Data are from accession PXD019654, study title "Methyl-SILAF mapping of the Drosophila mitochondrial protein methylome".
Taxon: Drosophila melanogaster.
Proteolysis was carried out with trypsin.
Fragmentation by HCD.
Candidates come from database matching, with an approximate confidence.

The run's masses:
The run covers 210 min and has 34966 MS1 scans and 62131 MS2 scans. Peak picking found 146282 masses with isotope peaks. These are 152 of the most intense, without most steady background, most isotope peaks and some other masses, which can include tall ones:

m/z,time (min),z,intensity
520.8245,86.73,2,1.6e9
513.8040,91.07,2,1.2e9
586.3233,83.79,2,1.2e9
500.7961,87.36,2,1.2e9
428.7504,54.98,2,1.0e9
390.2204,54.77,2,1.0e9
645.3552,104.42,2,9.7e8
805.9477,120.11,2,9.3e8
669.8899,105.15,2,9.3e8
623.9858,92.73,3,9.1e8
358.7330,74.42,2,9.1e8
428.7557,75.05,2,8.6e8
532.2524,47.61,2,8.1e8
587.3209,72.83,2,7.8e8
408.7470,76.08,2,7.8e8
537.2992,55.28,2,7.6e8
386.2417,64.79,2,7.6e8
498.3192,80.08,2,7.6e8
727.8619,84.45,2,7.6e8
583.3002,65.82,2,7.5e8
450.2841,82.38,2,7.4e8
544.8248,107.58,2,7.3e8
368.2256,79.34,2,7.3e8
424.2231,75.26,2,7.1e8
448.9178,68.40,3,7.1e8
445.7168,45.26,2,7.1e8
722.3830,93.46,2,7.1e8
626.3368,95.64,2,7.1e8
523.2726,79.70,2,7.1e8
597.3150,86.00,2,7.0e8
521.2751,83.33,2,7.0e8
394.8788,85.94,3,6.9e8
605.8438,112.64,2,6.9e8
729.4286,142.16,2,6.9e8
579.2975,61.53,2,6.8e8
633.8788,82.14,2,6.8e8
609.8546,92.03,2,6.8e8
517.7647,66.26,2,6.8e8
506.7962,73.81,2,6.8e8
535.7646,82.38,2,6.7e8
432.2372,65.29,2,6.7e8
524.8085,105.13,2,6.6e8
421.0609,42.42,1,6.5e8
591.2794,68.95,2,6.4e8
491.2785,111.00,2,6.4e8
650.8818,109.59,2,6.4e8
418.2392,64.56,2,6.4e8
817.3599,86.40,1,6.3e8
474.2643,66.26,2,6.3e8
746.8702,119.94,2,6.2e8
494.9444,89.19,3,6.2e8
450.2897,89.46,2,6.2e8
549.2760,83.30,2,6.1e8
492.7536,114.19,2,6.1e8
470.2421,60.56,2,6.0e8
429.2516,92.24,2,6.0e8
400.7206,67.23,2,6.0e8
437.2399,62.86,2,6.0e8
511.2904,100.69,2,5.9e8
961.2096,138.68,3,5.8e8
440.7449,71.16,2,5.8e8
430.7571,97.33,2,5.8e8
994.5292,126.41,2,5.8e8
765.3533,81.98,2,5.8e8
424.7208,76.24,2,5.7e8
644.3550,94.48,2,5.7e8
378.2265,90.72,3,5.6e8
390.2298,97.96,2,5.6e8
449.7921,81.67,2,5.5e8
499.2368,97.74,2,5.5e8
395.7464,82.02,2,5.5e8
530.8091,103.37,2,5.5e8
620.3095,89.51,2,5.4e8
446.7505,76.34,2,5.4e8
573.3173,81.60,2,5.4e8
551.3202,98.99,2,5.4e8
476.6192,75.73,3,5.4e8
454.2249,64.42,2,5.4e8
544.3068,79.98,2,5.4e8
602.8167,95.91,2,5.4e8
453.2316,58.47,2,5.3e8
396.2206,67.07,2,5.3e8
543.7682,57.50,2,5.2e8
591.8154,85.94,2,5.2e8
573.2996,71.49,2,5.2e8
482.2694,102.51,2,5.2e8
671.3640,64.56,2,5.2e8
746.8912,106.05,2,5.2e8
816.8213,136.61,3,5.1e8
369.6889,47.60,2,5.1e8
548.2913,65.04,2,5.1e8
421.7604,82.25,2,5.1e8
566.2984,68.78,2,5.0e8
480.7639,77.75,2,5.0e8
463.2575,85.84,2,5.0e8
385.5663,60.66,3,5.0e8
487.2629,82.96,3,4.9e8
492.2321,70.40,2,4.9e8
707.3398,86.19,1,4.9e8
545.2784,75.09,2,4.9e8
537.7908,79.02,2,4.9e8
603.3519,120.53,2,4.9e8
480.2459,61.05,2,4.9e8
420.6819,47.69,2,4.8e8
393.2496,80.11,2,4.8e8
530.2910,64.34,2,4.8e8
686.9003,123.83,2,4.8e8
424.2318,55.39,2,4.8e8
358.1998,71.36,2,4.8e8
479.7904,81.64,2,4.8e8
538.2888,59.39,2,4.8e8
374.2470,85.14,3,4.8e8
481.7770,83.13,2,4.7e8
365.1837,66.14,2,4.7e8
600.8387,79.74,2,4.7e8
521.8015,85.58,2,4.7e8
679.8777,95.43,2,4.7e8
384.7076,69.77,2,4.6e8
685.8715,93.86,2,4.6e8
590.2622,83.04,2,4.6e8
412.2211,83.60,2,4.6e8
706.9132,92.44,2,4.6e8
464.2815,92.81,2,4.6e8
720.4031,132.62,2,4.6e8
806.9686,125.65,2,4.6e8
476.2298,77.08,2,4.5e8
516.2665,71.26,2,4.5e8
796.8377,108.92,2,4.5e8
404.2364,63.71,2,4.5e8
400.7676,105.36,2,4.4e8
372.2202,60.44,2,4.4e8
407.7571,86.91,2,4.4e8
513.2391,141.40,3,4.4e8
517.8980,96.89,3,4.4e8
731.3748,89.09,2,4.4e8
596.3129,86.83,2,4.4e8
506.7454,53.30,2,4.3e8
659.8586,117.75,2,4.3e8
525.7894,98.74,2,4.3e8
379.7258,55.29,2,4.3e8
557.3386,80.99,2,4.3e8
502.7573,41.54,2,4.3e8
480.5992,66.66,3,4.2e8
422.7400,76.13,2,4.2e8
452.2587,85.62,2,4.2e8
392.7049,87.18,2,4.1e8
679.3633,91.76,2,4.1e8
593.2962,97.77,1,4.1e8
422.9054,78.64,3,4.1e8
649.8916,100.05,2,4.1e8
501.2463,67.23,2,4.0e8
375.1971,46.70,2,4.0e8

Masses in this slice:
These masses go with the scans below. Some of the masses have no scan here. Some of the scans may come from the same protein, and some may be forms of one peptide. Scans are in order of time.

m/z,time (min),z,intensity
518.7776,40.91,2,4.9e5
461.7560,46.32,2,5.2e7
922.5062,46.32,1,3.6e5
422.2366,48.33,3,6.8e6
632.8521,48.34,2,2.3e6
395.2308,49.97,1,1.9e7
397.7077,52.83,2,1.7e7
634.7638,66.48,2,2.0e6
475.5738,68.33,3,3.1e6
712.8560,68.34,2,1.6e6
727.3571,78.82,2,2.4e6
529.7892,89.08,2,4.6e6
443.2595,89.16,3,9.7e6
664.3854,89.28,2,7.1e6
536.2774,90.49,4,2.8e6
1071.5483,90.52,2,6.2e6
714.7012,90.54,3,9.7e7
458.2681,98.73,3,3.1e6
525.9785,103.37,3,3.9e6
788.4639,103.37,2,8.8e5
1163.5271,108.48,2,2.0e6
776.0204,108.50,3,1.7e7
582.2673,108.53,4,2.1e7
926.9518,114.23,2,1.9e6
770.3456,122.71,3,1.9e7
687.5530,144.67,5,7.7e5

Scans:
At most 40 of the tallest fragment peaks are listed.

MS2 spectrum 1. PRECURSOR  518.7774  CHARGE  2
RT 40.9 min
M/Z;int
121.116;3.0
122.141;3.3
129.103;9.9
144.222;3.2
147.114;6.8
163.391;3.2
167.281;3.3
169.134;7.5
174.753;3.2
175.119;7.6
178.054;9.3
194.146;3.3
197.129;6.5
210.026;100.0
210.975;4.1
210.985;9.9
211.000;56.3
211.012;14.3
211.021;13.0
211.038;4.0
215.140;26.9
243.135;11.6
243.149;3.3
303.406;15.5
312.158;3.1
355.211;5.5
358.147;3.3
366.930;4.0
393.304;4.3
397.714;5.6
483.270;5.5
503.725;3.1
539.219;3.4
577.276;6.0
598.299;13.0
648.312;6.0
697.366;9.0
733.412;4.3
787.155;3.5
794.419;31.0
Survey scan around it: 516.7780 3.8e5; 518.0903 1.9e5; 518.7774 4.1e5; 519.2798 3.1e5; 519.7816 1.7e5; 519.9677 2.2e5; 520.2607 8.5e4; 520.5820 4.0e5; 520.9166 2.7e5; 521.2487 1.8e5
Peak labels:
  794.419 y7
  215.140 a2
  598.299 y5
  243.135 b2
  129.103 y1-18
  697.366 y6
  147.114 y1
  577.276 internal PVDQH
  648.312 internal PVDQHA
  397.714 y7^2
  483.270 y4
  355.211 y3
  312.158 internal PVD
Candidate sequences:
1. IEPVDQHAK: secure, 99%
Protein: SD02225p (Coq3, Q95R84)

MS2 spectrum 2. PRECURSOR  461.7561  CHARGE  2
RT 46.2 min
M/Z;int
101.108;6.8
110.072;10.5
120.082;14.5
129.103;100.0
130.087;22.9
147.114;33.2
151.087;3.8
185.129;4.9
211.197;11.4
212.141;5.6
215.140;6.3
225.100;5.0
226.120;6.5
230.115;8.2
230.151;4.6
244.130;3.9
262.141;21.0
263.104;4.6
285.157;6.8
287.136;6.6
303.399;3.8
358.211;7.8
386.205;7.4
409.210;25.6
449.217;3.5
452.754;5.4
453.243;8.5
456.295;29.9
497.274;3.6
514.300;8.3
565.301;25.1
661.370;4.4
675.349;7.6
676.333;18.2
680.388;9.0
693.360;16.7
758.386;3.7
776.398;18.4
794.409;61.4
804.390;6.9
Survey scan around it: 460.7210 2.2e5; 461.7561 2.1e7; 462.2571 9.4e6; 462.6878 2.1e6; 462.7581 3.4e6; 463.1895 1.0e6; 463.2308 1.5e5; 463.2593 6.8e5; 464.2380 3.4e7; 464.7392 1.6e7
Peak labels:
  129.103 y1-18
  794.409 y7
  147.114 y1
  409.210 y3
  565.301 y5
  130.087 y1-17
  262.141 y2
  776.398 b7
  676.333 y6-17
  693.360 y6
  120.082 F immonium
  453.243 parent-17^2
  514.300 b5
  230.115 internal TQ
  358.211 b3
  675.349 y6-18
  386.205 internal TQGV
  285.157 internal QGV
  101.108 a1
  287.136 internal TQG
  212.141 b2-18
  452.754 parent-18^2
  263.104 internal FD
  230.151 b2
  661.370 b6
  244.130 y2-18
  758.386 b7-18
  497.274 b5-17
Candidate sequences:
1. KTQGVFDK: secure, 99%
Protein: NADH dehydrogenase [ubiquinone] 1 alpha subcomplex subunit 8 (CG3683-RA, B3DML8)

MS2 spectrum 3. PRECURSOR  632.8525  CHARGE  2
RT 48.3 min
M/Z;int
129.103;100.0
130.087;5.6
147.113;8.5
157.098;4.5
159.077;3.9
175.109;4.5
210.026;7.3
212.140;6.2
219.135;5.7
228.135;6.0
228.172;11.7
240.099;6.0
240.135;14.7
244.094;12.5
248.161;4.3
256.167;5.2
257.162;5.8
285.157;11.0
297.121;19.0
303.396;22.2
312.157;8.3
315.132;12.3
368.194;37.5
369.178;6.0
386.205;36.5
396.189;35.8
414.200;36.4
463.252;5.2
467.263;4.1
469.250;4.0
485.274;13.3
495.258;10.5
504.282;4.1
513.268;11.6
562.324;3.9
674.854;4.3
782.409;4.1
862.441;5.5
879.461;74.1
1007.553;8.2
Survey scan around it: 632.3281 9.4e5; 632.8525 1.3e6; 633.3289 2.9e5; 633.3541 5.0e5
Peak labels:
  129.103 y1-18
  879.461 y8
  240.135 b3-18
  147.113 y1
  1007.553 y9
  130.087 y1-17
  862.441 y8-17
  463.252 y4
  248.161 y2
  782.409 y7
  504.282 y9^2
  159.077 b2
  562.324 y5
Candidate sequences:
1. GTVKPGYVNTTK: secure, 99%
Protein: SD02225p (Coq3, Q95R84)

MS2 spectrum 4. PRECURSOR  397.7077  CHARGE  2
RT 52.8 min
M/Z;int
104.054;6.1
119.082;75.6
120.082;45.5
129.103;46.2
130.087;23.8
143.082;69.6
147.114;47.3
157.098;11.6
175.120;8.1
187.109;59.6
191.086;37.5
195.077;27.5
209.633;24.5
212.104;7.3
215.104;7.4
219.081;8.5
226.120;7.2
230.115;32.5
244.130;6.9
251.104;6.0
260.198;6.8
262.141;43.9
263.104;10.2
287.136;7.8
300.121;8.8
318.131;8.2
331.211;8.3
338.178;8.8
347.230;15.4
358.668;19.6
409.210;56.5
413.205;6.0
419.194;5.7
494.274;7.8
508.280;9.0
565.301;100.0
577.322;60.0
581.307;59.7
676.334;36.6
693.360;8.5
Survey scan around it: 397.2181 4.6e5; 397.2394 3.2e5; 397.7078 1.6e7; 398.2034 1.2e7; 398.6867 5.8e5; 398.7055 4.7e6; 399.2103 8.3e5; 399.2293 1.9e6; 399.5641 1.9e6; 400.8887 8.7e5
Relative to scan 2, the neutral mass is about 128.10 Da lighter. The peaks in common include that scan's y1, y2, y3, y5 and y6. Shifted by that mass: that scan's b3 to 230.115 (b2 here).
Peak labels:
  565.301 y5
  409.210 y3
  147.114 y1
  129.103 y1-18
  120.082 F immonium
  262.141 y2
  676.334 y6-17
  230.115 b2
  130.087 y1-17
  157.098 internal GV
  263.104 internal FD
  508.280 y4
  338.178 y6-18^2
  693.360 y6
  287.136 b3
  212.104 b2-18
  244.130 y2-18
  419.194 internal GVFD
Candidate sequences:
1. TQGVFDK: secure, 99%
Protein: NADH dehydrogenase [ubiquinone] 1 alpha subcomplex subunit 8 (CG3683-RA, B3DML8)

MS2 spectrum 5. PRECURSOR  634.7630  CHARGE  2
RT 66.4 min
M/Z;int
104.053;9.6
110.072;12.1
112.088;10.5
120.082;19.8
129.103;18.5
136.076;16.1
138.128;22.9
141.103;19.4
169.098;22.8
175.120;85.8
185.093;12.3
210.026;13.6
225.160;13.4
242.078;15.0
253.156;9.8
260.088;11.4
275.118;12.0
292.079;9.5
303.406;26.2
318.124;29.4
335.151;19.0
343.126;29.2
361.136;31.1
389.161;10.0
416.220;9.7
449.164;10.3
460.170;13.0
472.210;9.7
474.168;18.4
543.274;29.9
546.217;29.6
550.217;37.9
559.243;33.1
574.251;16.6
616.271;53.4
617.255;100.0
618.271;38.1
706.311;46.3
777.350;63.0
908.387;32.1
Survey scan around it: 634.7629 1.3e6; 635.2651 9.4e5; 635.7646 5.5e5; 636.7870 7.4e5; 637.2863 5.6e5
Peak labels:
  175.120 y1
  777.350 y6
  706.311 y5
  559.243 y4
  908.387 y7
  361.136 b4
  318.124 y2-17
  343.126 b4-18
  120.082 F immonium
  335.151 y2
  474.168 b5-18
  242.078 b3-18
  110.072 H immonium
  260.088 b3
  112.088 R-17 immonium
  472.210 y3
  104.053 M immonium
Candidate sequences:
1. [Formyl]-SSGTMAFSHC[Carbamidomethyl]R: probable, 85%
Protein: NADH dehydrogenase [ubiquinone] 1 alpha subcomplex subunit 8 (CG3683-RA, B3DML8)

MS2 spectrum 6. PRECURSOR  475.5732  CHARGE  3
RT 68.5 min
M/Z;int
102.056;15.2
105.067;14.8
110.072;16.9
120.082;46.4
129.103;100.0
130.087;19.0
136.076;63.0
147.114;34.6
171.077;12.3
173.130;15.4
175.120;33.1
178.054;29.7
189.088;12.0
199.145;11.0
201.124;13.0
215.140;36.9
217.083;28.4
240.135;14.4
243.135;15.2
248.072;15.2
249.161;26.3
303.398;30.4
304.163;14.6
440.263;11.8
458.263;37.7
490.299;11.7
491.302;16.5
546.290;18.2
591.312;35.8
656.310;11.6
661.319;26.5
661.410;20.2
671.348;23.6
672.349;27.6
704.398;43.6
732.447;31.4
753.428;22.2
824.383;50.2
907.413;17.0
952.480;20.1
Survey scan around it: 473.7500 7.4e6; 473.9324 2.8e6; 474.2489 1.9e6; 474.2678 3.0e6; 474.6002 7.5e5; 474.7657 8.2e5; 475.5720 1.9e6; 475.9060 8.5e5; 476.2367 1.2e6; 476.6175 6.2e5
Peak labels:
  136.076 Y immonium
  824.383 y6
  215.140 a2
  175.120 y1
  661.319 y5
  952.480 y7
  546.290 y4
  102.056 E immonium
  243.135 b2
  304.163 y2
  656.310 y10^2
Candidate sequences:
1. LETEKYDLEER: secure, 98%
Protein: Troponin T, skeletal muscle (up, P19351)

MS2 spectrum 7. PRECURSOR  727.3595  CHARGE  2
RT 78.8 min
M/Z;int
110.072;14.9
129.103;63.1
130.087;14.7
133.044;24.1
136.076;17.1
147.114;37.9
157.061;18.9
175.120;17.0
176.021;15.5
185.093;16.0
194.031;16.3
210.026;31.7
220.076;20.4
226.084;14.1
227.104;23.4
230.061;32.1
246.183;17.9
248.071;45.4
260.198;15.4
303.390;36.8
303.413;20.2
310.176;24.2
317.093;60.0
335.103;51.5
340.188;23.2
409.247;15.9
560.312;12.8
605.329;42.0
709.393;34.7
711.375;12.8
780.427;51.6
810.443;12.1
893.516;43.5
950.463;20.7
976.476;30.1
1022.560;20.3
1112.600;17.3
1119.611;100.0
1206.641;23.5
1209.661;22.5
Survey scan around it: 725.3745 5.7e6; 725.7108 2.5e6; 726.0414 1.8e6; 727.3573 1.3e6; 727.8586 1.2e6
Peak labels:
  1119.611 y10
  129.103 y1-18
  317.093 b3-18
  780.427 y7
  335.103 b3
  248.071 b2
  893.516 y8
  605.329 y5-17
  147.114 y1
  709.393 y6
  230.061 b2-18
  310.176 y2
  133.044 a1
  1206.641 y11
  227.104 internal PE
  340.188 internal PEL
  220.076 a2
  1022.560 y9
  136.076 Y immonium
  185.093 internal SP
  409.247 y3
  130.087 y1-17
  560.312 y10^2
Candidate sequences:
1. C[Carbamidomethyl]SSPELASNVVYK: secure, 99%
Protein: SD02225p (Coq3, Q95R84)

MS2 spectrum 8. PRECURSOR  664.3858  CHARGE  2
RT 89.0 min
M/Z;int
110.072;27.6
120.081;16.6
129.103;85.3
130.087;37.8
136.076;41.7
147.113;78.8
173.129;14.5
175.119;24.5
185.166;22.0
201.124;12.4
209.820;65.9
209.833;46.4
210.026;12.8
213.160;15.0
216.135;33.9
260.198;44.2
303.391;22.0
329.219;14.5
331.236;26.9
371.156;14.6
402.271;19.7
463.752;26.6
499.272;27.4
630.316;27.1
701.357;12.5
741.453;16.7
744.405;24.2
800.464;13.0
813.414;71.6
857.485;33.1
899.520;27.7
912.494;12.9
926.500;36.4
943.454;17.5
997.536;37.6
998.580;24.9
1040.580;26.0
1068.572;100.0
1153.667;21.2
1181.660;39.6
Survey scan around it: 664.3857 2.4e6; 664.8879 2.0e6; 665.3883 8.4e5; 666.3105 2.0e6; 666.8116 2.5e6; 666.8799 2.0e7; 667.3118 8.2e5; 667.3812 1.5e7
Peak labels:
  1068.572 b10
  129.103 y1-18
  147.113 y1
  813.414 b7
  260.198 y2
  1181.660 b11
  130.087 y1-17
  997.536 b9
  926.500 b8
  499.272 b9^2
  331.236 y3
  463.752 b8^2
  1040.580 a10
  1153.667 a11
  402.271 y4
Candidate sequences:
1. TREESPLIAAIK: probable, 90%
Protein: Malic enzyme (Men-b, Q9VB69)

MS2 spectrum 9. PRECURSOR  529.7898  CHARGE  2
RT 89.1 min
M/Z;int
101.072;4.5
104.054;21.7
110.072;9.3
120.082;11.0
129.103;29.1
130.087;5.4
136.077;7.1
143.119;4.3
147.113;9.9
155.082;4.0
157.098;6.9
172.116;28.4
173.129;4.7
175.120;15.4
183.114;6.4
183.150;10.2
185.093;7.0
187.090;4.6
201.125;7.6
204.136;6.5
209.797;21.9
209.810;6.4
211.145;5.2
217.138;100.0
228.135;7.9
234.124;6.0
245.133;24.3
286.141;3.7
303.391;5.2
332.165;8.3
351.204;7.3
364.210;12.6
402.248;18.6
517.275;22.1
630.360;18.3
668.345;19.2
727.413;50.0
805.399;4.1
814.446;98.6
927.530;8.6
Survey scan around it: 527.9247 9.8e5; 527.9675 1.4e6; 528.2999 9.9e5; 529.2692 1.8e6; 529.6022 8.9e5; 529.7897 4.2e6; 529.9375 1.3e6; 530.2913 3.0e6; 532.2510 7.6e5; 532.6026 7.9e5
Peak labels:
  217.138 a2
  814.446 y7
  727.413 y6
  245.133 b2
  517.275 y4
  104.054 M immonium
  402.248 y3
  630.360 y5
  175.120 y1
  364.210 y6^2
  183.150 internal PL-28
  927.530 y8
  332.165 b3
  228.135 internal VQ
  201.125 internal IS
  185.093 internal SP
  157.098 internal SP-28
  183.114 internal IS-18
  211.145 internal PL
  173.129 internal IS-28
  101.072 Q immonium
Candidate sequences:
1. MISPLDVQR: secure, 99%
Protein: SD02225p (Coq3, Q95R84)

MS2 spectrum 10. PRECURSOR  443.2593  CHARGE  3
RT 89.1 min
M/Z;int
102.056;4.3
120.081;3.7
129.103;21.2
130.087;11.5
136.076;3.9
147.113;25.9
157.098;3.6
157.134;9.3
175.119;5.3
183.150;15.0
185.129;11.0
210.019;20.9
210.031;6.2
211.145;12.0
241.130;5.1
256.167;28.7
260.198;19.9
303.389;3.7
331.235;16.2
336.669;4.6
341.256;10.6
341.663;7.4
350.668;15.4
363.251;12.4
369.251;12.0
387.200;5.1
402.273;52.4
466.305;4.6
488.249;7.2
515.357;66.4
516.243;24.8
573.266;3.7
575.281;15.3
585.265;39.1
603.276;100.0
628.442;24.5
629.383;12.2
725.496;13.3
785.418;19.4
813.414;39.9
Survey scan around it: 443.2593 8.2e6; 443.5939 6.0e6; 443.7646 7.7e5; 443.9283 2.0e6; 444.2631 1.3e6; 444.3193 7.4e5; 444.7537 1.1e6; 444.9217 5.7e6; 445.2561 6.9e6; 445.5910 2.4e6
Same neutral mass as scan 8, at another charge and at about the same time. Recurring here: scan 8's b7, y1, y2, y3 and y4.
Peak labels:
  603.276 b5
  515.357 y5
  402.273 y4
  813.414 b7
  585.265 b5-18
  256.167 internal IAA
  147.113 y1
  516.243 b4
  628.442 y6
  129.103 y1-18
  260.198 y2
  785.418 a7
  331.235 y3
  350.668 b6^2
  575.281 a5
  183.150 internal PL-28
  725.496 y7
  363.251 y7^2
  211.145 internal PL
  369.251 internal LIAA
  130.087 y1-17
  185.129 internal IA
  157.134 internal IA-28
  341.663 b6-18^2
  488.249 a4
  387.200 b3
  241.130 b2-17
  466.305 internal PLIAA
  102.056 E immonium
Candidate sequences:
1. TREESPLIAAIK: secure, 99%
Protein: Malic enzyme (Men-b, Q9VB69)

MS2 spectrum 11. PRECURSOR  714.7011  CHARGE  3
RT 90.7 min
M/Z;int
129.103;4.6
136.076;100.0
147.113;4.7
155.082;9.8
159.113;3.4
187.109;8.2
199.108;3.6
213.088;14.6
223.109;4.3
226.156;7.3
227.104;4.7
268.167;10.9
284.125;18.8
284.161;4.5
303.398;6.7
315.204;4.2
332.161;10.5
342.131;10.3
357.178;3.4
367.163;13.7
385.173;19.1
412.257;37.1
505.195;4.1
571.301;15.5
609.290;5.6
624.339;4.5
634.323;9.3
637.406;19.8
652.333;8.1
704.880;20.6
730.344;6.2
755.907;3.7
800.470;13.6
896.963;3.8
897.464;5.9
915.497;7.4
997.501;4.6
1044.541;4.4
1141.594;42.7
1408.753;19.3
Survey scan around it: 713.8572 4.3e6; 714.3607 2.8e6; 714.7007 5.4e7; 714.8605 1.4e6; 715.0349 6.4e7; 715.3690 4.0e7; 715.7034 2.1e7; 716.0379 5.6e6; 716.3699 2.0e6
Peak labels:
  136.076 Y immonium
  1141.594 y10
  412.257 y4
  704.880 y13^2
  637.406 y6
  1408.753 y13
  385.173 internal PDAT
  284.125 internal PDA
  571.301 y10^2
  213.088 internal PD
  800.470 y7
  268.167 internal PGL
  332.161 b3-18
  342.131 internal PED
  155.082 internal PG
  187.109 b2
  915.497 y8
  226.156 internal PK
  730.344 internal PEDYPK
  897.464 y17^2+i
  609.290 internal PGLPED
  147.113 y1
  227.104 internal PE
  129.103 y1-18
  1044.541 y9
  315.204 y3
  505.195 internal PEDY
  896.963 y17^2
  199.108 internal TP
  159.113 a2
Candidate sequences:
1. VSYPDATPGLPEDYPKPPAK: secure, 99%
Protein: NADH dehydrogenase [ubiquinone] 1 alpha subcomplex subunit 8 (CG3683-RA, B3DML8)

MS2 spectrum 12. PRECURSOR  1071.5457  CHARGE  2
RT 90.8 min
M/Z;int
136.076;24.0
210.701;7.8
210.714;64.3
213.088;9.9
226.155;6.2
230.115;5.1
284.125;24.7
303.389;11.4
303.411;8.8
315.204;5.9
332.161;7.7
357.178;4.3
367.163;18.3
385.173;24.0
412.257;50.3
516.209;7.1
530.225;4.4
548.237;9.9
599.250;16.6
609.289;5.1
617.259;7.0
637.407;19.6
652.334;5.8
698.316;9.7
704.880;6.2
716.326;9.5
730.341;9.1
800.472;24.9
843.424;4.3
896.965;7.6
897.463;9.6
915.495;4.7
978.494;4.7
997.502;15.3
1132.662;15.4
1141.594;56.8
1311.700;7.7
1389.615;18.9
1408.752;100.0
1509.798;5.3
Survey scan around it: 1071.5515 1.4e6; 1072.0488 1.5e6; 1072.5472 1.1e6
The same neutral mass as scan 11, at another charge and at about the same time. Shared peaks include scan 11's y4, y6, y7, y8, y10, y13, y13^2 and y17^2.
Peak labels:
  1408.752 y13
  1141.594 y10
  412.257 y4
  800.472 y7
  284.125 internal PDA
  136.076 Y immonium
  385.173 internal PDAT
  637.407 y6
  213.088 internal PD
  897.463 y17^2+i
  716.326 b7-18
  730.341 internal PEDYPK
  1311.700 y12
  332.161 b3-18
  896.965 y17^2
  226.155 internal PK
  704.880 y13^2
  315.204 y3
  1509.798 y14
  609.289 internal PGLPED
  915.495 y8
  978.494 y18^2
Candidate sequences:
1. VSYPDATPGLPEDYPKPPAK: secure, 99%
Protein: NADH dehydrogenase [ubiquinone] 1 alpha subcomplex subunit 8 (CG3683-RA, B3DML8)

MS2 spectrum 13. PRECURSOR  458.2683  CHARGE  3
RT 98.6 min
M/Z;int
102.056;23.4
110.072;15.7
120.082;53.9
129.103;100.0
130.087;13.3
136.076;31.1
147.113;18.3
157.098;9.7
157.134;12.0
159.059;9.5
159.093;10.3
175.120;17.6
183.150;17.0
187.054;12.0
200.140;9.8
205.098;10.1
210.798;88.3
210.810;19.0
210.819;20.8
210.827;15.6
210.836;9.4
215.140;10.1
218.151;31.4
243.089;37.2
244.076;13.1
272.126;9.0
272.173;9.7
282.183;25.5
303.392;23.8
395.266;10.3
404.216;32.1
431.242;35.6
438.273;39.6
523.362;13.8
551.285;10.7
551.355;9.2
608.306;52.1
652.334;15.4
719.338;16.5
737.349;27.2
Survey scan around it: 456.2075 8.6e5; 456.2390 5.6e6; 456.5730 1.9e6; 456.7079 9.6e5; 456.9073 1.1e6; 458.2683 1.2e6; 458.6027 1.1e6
Peak labels:
  129.103 y1-18
  120.082 F immonium
  608.306 y6
  404.216 y4
  218.151 y2
  737.349 y7
  282.183 internal PLA
  102.056 E immonium
  147.113 y1
  719.338 y7-18
  523.362 b5
  130.087 y1-17
  551.285 y5
  395.266 internal PLAI
  200.140 y2-18
Candidate sequences:
1. IKPLAIEGFGEAK: secure, 99%
Protein: Troponin T, skeletal muscle (up, P19351)

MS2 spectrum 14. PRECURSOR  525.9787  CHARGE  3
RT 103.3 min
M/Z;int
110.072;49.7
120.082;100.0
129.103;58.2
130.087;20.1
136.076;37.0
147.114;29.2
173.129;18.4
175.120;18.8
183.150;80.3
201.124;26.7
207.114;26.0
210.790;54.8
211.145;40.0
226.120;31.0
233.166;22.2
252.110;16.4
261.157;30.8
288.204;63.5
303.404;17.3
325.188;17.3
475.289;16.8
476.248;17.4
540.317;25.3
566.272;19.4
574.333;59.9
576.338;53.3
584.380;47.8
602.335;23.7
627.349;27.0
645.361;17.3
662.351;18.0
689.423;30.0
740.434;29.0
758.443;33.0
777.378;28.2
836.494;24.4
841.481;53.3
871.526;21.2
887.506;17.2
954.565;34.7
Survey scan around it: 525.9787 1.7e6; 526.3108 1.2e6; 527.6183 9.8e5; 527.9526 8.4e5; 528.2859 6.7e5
Peak labels:
  120.082 F immonium
  129.103 y1-18
  576.338 y5
  261.157 y2
  689.423 y6
  147.114 y1
  740.434 b8
  627.349 b7
  201.124 b2
  540.317 b6
  836.494 y7
  130.087 y1-17
  173.129 a2
  887.506 b9
  475.289 y4
Candidate sequences:
1. SLKPGGSIFITTLNK: secure, 99%
Protein: SD02225p (Coq3, Q95R84)

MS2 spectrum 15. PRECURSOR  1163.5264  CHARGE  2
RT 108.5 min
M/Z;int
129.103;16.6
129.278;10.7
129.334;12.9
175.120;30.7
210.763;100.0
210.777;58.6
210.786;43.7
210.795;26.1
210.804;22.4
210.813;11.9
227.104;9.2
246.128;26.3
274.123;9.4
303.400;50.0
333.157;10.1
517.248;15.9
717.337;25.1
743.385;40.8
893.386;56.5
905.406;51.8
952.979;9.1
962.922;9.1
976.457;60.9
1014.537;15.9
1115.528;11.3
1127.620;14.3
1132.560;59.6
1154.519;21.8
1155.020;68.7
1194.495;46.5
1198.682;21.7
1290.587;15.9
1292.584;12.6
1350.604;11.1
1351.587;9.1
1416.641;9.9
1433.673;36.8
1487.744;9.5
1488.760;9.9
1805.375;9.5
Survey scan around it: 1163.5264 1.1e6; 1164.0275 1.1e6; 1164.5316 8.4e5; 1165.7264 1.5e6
Peak labels:
  1155.020 parent-17^2
  976.457 y8
  1132.560 y9
  893.386 b7
  905.406 y14^2
  1194.495 b9
  1433.673 y11
  175.120 y1
  246.128 a2
  717.337 y11^2
  1154.519 parent-18^2
  517.248 b4
  1115.528 y9-17
  1350.604 b10
  1416.641 y11-17
  274.123 b2
  962.922 y15^2
Candidate sequences:
1. C[Carbamidomethyl]IKDNFDWDRPSYGYFSR: probable, 90%
Protein: NADH dehydrogenase [ubiquinone] 1 alpha subcomplex subunit 8 (CG3683-RA, B3DML8)

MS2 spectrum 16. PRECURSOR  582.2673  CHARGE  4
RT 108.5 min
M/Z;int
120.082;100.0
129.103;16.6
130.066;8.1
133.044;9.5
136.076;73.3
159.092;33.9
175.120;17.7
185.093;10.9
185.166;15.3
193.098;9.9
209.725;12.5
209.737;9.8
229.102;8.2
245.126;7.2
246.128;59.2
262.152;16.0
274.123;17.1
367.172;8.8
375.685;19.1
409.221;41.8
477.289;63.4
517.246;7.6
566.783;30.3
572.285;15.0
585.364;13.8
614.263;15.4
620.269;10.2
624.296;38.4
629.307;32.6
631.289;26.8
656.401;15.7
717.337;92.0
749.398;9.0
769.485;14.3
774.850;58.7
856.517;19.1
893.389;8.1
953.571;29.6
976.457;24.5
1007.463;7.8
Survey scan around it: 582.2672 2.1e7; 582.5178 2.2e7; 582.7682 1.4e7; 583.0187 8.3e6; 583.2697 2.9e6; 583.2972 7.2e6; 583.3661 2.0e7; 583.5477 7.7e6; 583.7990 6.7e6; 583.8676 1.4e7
The same neutral mass as scan 15, in a different charge state and at about the same time. Shared peaks include that scan's b2, b4, b7, y1, y8 and y11^2.
Peak labels:
  120.082 F immonium
  717.337 y11^2
  136.076 Y immonium
  246.128 a2
  774.850 y12^2
  409.221 y3
  624.296 y10^2
  159.092 W immonium
  629.307 y5
  566.783 y9^2
  631.289 b5
  976.457 y8
  175.120 y1
  274.123 b2
  262.152 y2
  614.263 b5-17
  572.285 y4
  185.093 internal PS
  193.098 b3-17^2
  133.044 a1
  893.389 b7
  517.246 b4
  245.126 y2-17
Candidate sequences:
1. C[Carbamidomethyl]IKDNFDWDRPSYGYFSR: secure, 99%
Protein: NADH dehydrogenase [ubiquinone] 1 alpha subcomplex subunit 8 (CG3683-RA, B3DML8)

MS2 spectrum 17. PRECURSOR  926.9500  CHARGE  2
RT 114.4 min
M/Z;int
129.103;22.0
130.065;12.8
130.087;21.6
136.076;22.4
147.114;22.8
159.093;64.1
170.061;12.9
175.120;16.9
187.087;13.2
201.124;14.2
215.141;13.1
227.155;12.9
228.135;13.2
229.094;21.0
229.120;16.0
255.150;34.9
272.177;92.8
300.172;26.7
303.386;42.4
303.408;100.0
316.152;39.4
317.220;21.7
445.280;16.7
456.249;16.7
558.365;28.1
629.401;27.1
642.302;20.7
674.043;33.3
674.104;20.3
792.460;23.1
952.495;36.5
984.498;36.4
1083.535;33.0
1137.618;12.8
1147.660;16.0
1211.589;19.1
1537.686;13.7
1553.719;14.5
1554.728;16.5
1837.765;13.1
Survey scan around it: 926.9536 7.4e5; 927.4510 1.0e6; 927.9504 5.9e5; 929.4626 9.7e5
Peak labels:
  272.177 a2
  159.093 W immonium
  952.495 y8
  1083.535 y9
  558.365 y5
  629.401 y6
  300.172 b2
  792.460 y7
  147.114 y1
  136.076 Y immonium
  129.103 y1-18
  317.220 y3
  130.087 y1-17
  229.094 internal NN
  642.302 b5
  1211.589 y10
  445.280 y4
  1554.728 y13+i
  1553.719 y13
  228.135 internal IN
Candidate sequences:
1. WINNNQMC[Carbamidomethyl]YALQAVK: secure, 99%
Protein: SD02225p (Coq3, Q95R84)

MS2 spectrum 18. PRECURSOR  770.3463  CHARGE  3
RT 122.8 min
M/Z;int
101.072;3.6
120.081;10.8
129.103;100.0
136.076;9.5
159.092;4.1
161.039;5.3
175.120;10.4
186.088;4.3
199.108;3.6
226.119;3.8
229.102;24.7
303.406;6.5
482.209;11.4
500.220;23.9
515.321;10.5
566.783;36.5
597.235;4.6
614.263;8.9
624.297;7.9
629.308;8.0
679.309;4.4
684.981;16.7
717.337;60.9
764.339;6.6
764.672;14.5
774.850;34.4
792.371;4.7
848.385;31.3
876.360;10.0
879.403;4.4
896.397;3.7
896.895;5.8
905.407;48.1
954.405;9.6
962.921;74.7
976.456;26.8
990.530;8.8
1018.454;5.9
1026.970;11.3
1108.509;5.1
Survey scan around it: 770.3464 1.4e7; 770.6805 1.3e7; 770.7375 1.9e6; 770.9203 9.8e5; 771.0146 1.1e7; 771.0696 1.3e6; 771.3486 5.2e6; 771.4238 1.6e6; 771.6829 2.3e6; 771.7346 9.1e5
Against scan 15, the neutral mass is about 17.02 Da lighter. Recurring here: that scan's y1, y8, y11^2, y14^2 and y15^2. Shifted by that mass: that scan's b4 to 500.220, b7 to 876.360.
Peak labels:
  962.921 y15^2
  717.337 y11^2
  905.407 y14^2
  566.783 y9^2
  774.850 y12^2
  848.385 y13^2
  976.456 y8
  229.102 a2
  500.220 b4
  684.981 y16^3
  764.672 parent-17^3
  482.209 b4-18
  1026.970 y16^2
  120.081 F immonium
  175.120 y1
  876.360 b7
  954.405 y15-17^2
  136.076 Y immonium
  614.263 b5
  629.308 y5
  624.297 y10^2
  764.339 parent-18^3
  1018.454 y16-17^2
  896.895 y14-17^2
  792.371 y6
  597.235 b5-17
  879.403 y7
  159.092 W immonium
  896.397 y14-18^2
Candidate sequences:
1. C[Pyro-carbamidomethyl]IKDNFDWDRPSYGYFSR: favoured, 75%
Protein: NADH dehydrogenase [ubiquinone] 1 alpha subcomplex subunit 8 (CG3683-RA, B3DML8), if the peptide is right

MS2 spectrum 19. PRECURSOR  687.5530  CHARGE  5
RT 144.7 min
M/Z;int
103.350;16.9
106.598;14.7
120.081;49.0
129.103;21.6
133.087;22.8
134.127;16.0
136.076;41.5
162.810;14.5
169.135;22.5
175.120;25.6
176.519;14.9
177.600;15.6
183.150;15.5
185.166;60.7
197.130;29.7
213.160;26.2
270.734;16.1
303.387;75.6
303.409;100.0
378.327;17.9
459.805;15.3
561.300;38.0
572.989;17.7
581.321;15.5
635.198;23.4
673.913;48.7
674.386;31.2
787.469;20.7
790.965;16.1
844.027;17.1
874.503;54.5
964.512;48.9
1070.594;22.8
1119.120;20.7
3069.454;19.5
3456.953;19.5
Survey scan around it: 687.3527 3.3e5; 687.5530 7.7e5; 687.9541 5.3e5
Peak labels:
  874.503 y8
  136.076 Y immonium
  561.300 y5
  674.386 y6
  175.120 y1
  635.198 b5
  787.469 y7
  1119.120 y20^2
  790.965 y14^2
Candidate sequences:
1. ANC[Carbamidomethyl]EC[Carbamidomethyl]YDAVIVSEVLEHVKDKVSLLEASVR selected as M+1: probable, 90%
Protein: SD02225p (Coq3, Q95R84)

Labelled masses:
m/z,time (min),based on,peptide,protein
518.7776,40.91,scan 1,IEPVDQHAK,Coq3
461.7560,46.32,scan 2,KTQGVFDK,NADH dehydrogenase [ubiquinone] 1 alpha subcomplex subunit 8 (B3DML8)
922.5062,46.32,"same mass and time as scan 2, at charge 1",KTQGVFDK,NADH dehydrogenase [ubiquinone] 1 alpha subcomplex subunit 8 (B3DML8)
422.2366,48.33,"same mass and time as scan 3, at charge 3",GTVKPGYVNTTK,Coq3
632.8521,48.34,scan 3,GTVKPGYVNTTK,Coq3
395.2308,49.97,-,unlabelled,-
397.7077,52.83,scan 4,TQGVFDK,NADH dehydrogenase [ubiquinone] 1 alpha subcomplex subunit 8 (B3DML8)
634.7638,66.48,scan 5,[Formyl]-SSGTMAFSHC[Carbamidomethyl]R,NADH dehydrogenase [ubiquinone] 1 alpha subcomplex subunit 8 (B3DML8)
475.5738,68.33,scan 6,LETEKYDLEER,up
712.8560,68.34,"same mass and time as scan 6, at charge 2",LETEKYDLEER,up
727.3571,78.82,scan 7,C[Carbamidomethyl]SSPELASNVVYK,Coq3
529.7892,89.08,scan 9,MISPLDVQR,Coq3
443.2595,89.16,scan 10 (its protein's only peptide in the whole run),TREESPLIAAIK,Men-b (rests on one peptide)
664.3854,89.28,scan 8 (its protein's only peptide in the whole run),TREESPLIAAIK,Men-b (rests on one peptide)
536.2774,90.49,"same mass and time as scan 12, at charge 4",VSYPDATPGLPEDYPKPPAK,NADH dehydrogenase [ubiquinone] 1 alpha subcomplex subunit 8 (B3DML8)
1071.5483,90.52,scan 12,VSYPDATPGLPEDYPKPPAK,NADH dehydrogenase [ubiquinone] 1 alpha subcomplex subunit 8 (B3DML8)
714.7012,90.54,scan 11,VSYPDATPGLPEDYPKPPAK,NADH dehydrogenase [ubiquinone] 1 alpha subcomplex subunit 8 (B3DML8)
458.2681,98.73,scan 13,IKPLAIEGFGEAK,up
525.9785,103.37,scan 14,SLKPGGSIFITTLNK,Coq3
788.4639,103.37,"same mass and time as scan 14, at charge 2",SLKPGGSIFITTLNK,Coq3
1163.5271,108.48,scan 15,C[Carbamidomethyl]IKDNFDWDRPSYGYFSR,NADH dehydrogenase [ubiquinone] 1 alpha subcomplex subunit 8 (B3DML8)
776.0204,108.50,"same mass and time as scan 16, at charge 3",C[Carbamidomethyl]IKDNFDWDRPSYGYFSR,NADH dehydrogenase [ubiquinone] 1 alpha subcomplex subunit 8 (B3DML8)
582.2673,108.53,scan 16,C[Carbamidomethyl]IKDNFDWDRPSYGYFSR,NADH dehydrogenase [ubiquinone] 1 alpha subcomplex subunit 8 (B3DML8)
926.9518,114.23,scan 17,WINNNQMC[Carbamidomethyl]YALQAVK,Coq3
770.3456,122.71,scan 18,C[Pyro-carbamidomethyl]IKDNFDWDRPSYGYFSR (uncertain),"NADH dehydrogenase [ubiquinone] 1 alpha subcomplex subunit 8 (B3DML8), if the peptide is right"
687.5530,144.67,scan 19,ANC[Carbamidomethyl]EC[Carbamidomethyl]YDAVIVSEVLEHVKDKVSLLEASVR selected as M+1,Coq3

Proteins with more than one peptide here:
- Scans 1, 3, 7, 9, 14, 17 and 19: 7 peptides of SD02225p (Coq3, Q95R84). These scans cover residues 23-34, 81-147, 176-184 and 231-245 of its 252 residues.
- Scans 2, 4, 5, 11, 12, 15 and 16: 5 peptides of NADH dehydrogenase [ubiquinone] 1 alpha subcomplex subunit 8 (CG3683-RA, B3DML8). These scans cover residues 119-155 and 172-191 of its 200 residues. Scan 18 may belong here too.
- Scans 6 and 13: 2 peptides of Troponin T, skeletal muscle (up, P19351). These scans cover residues 184-196 and 211-221 of its 397 residues.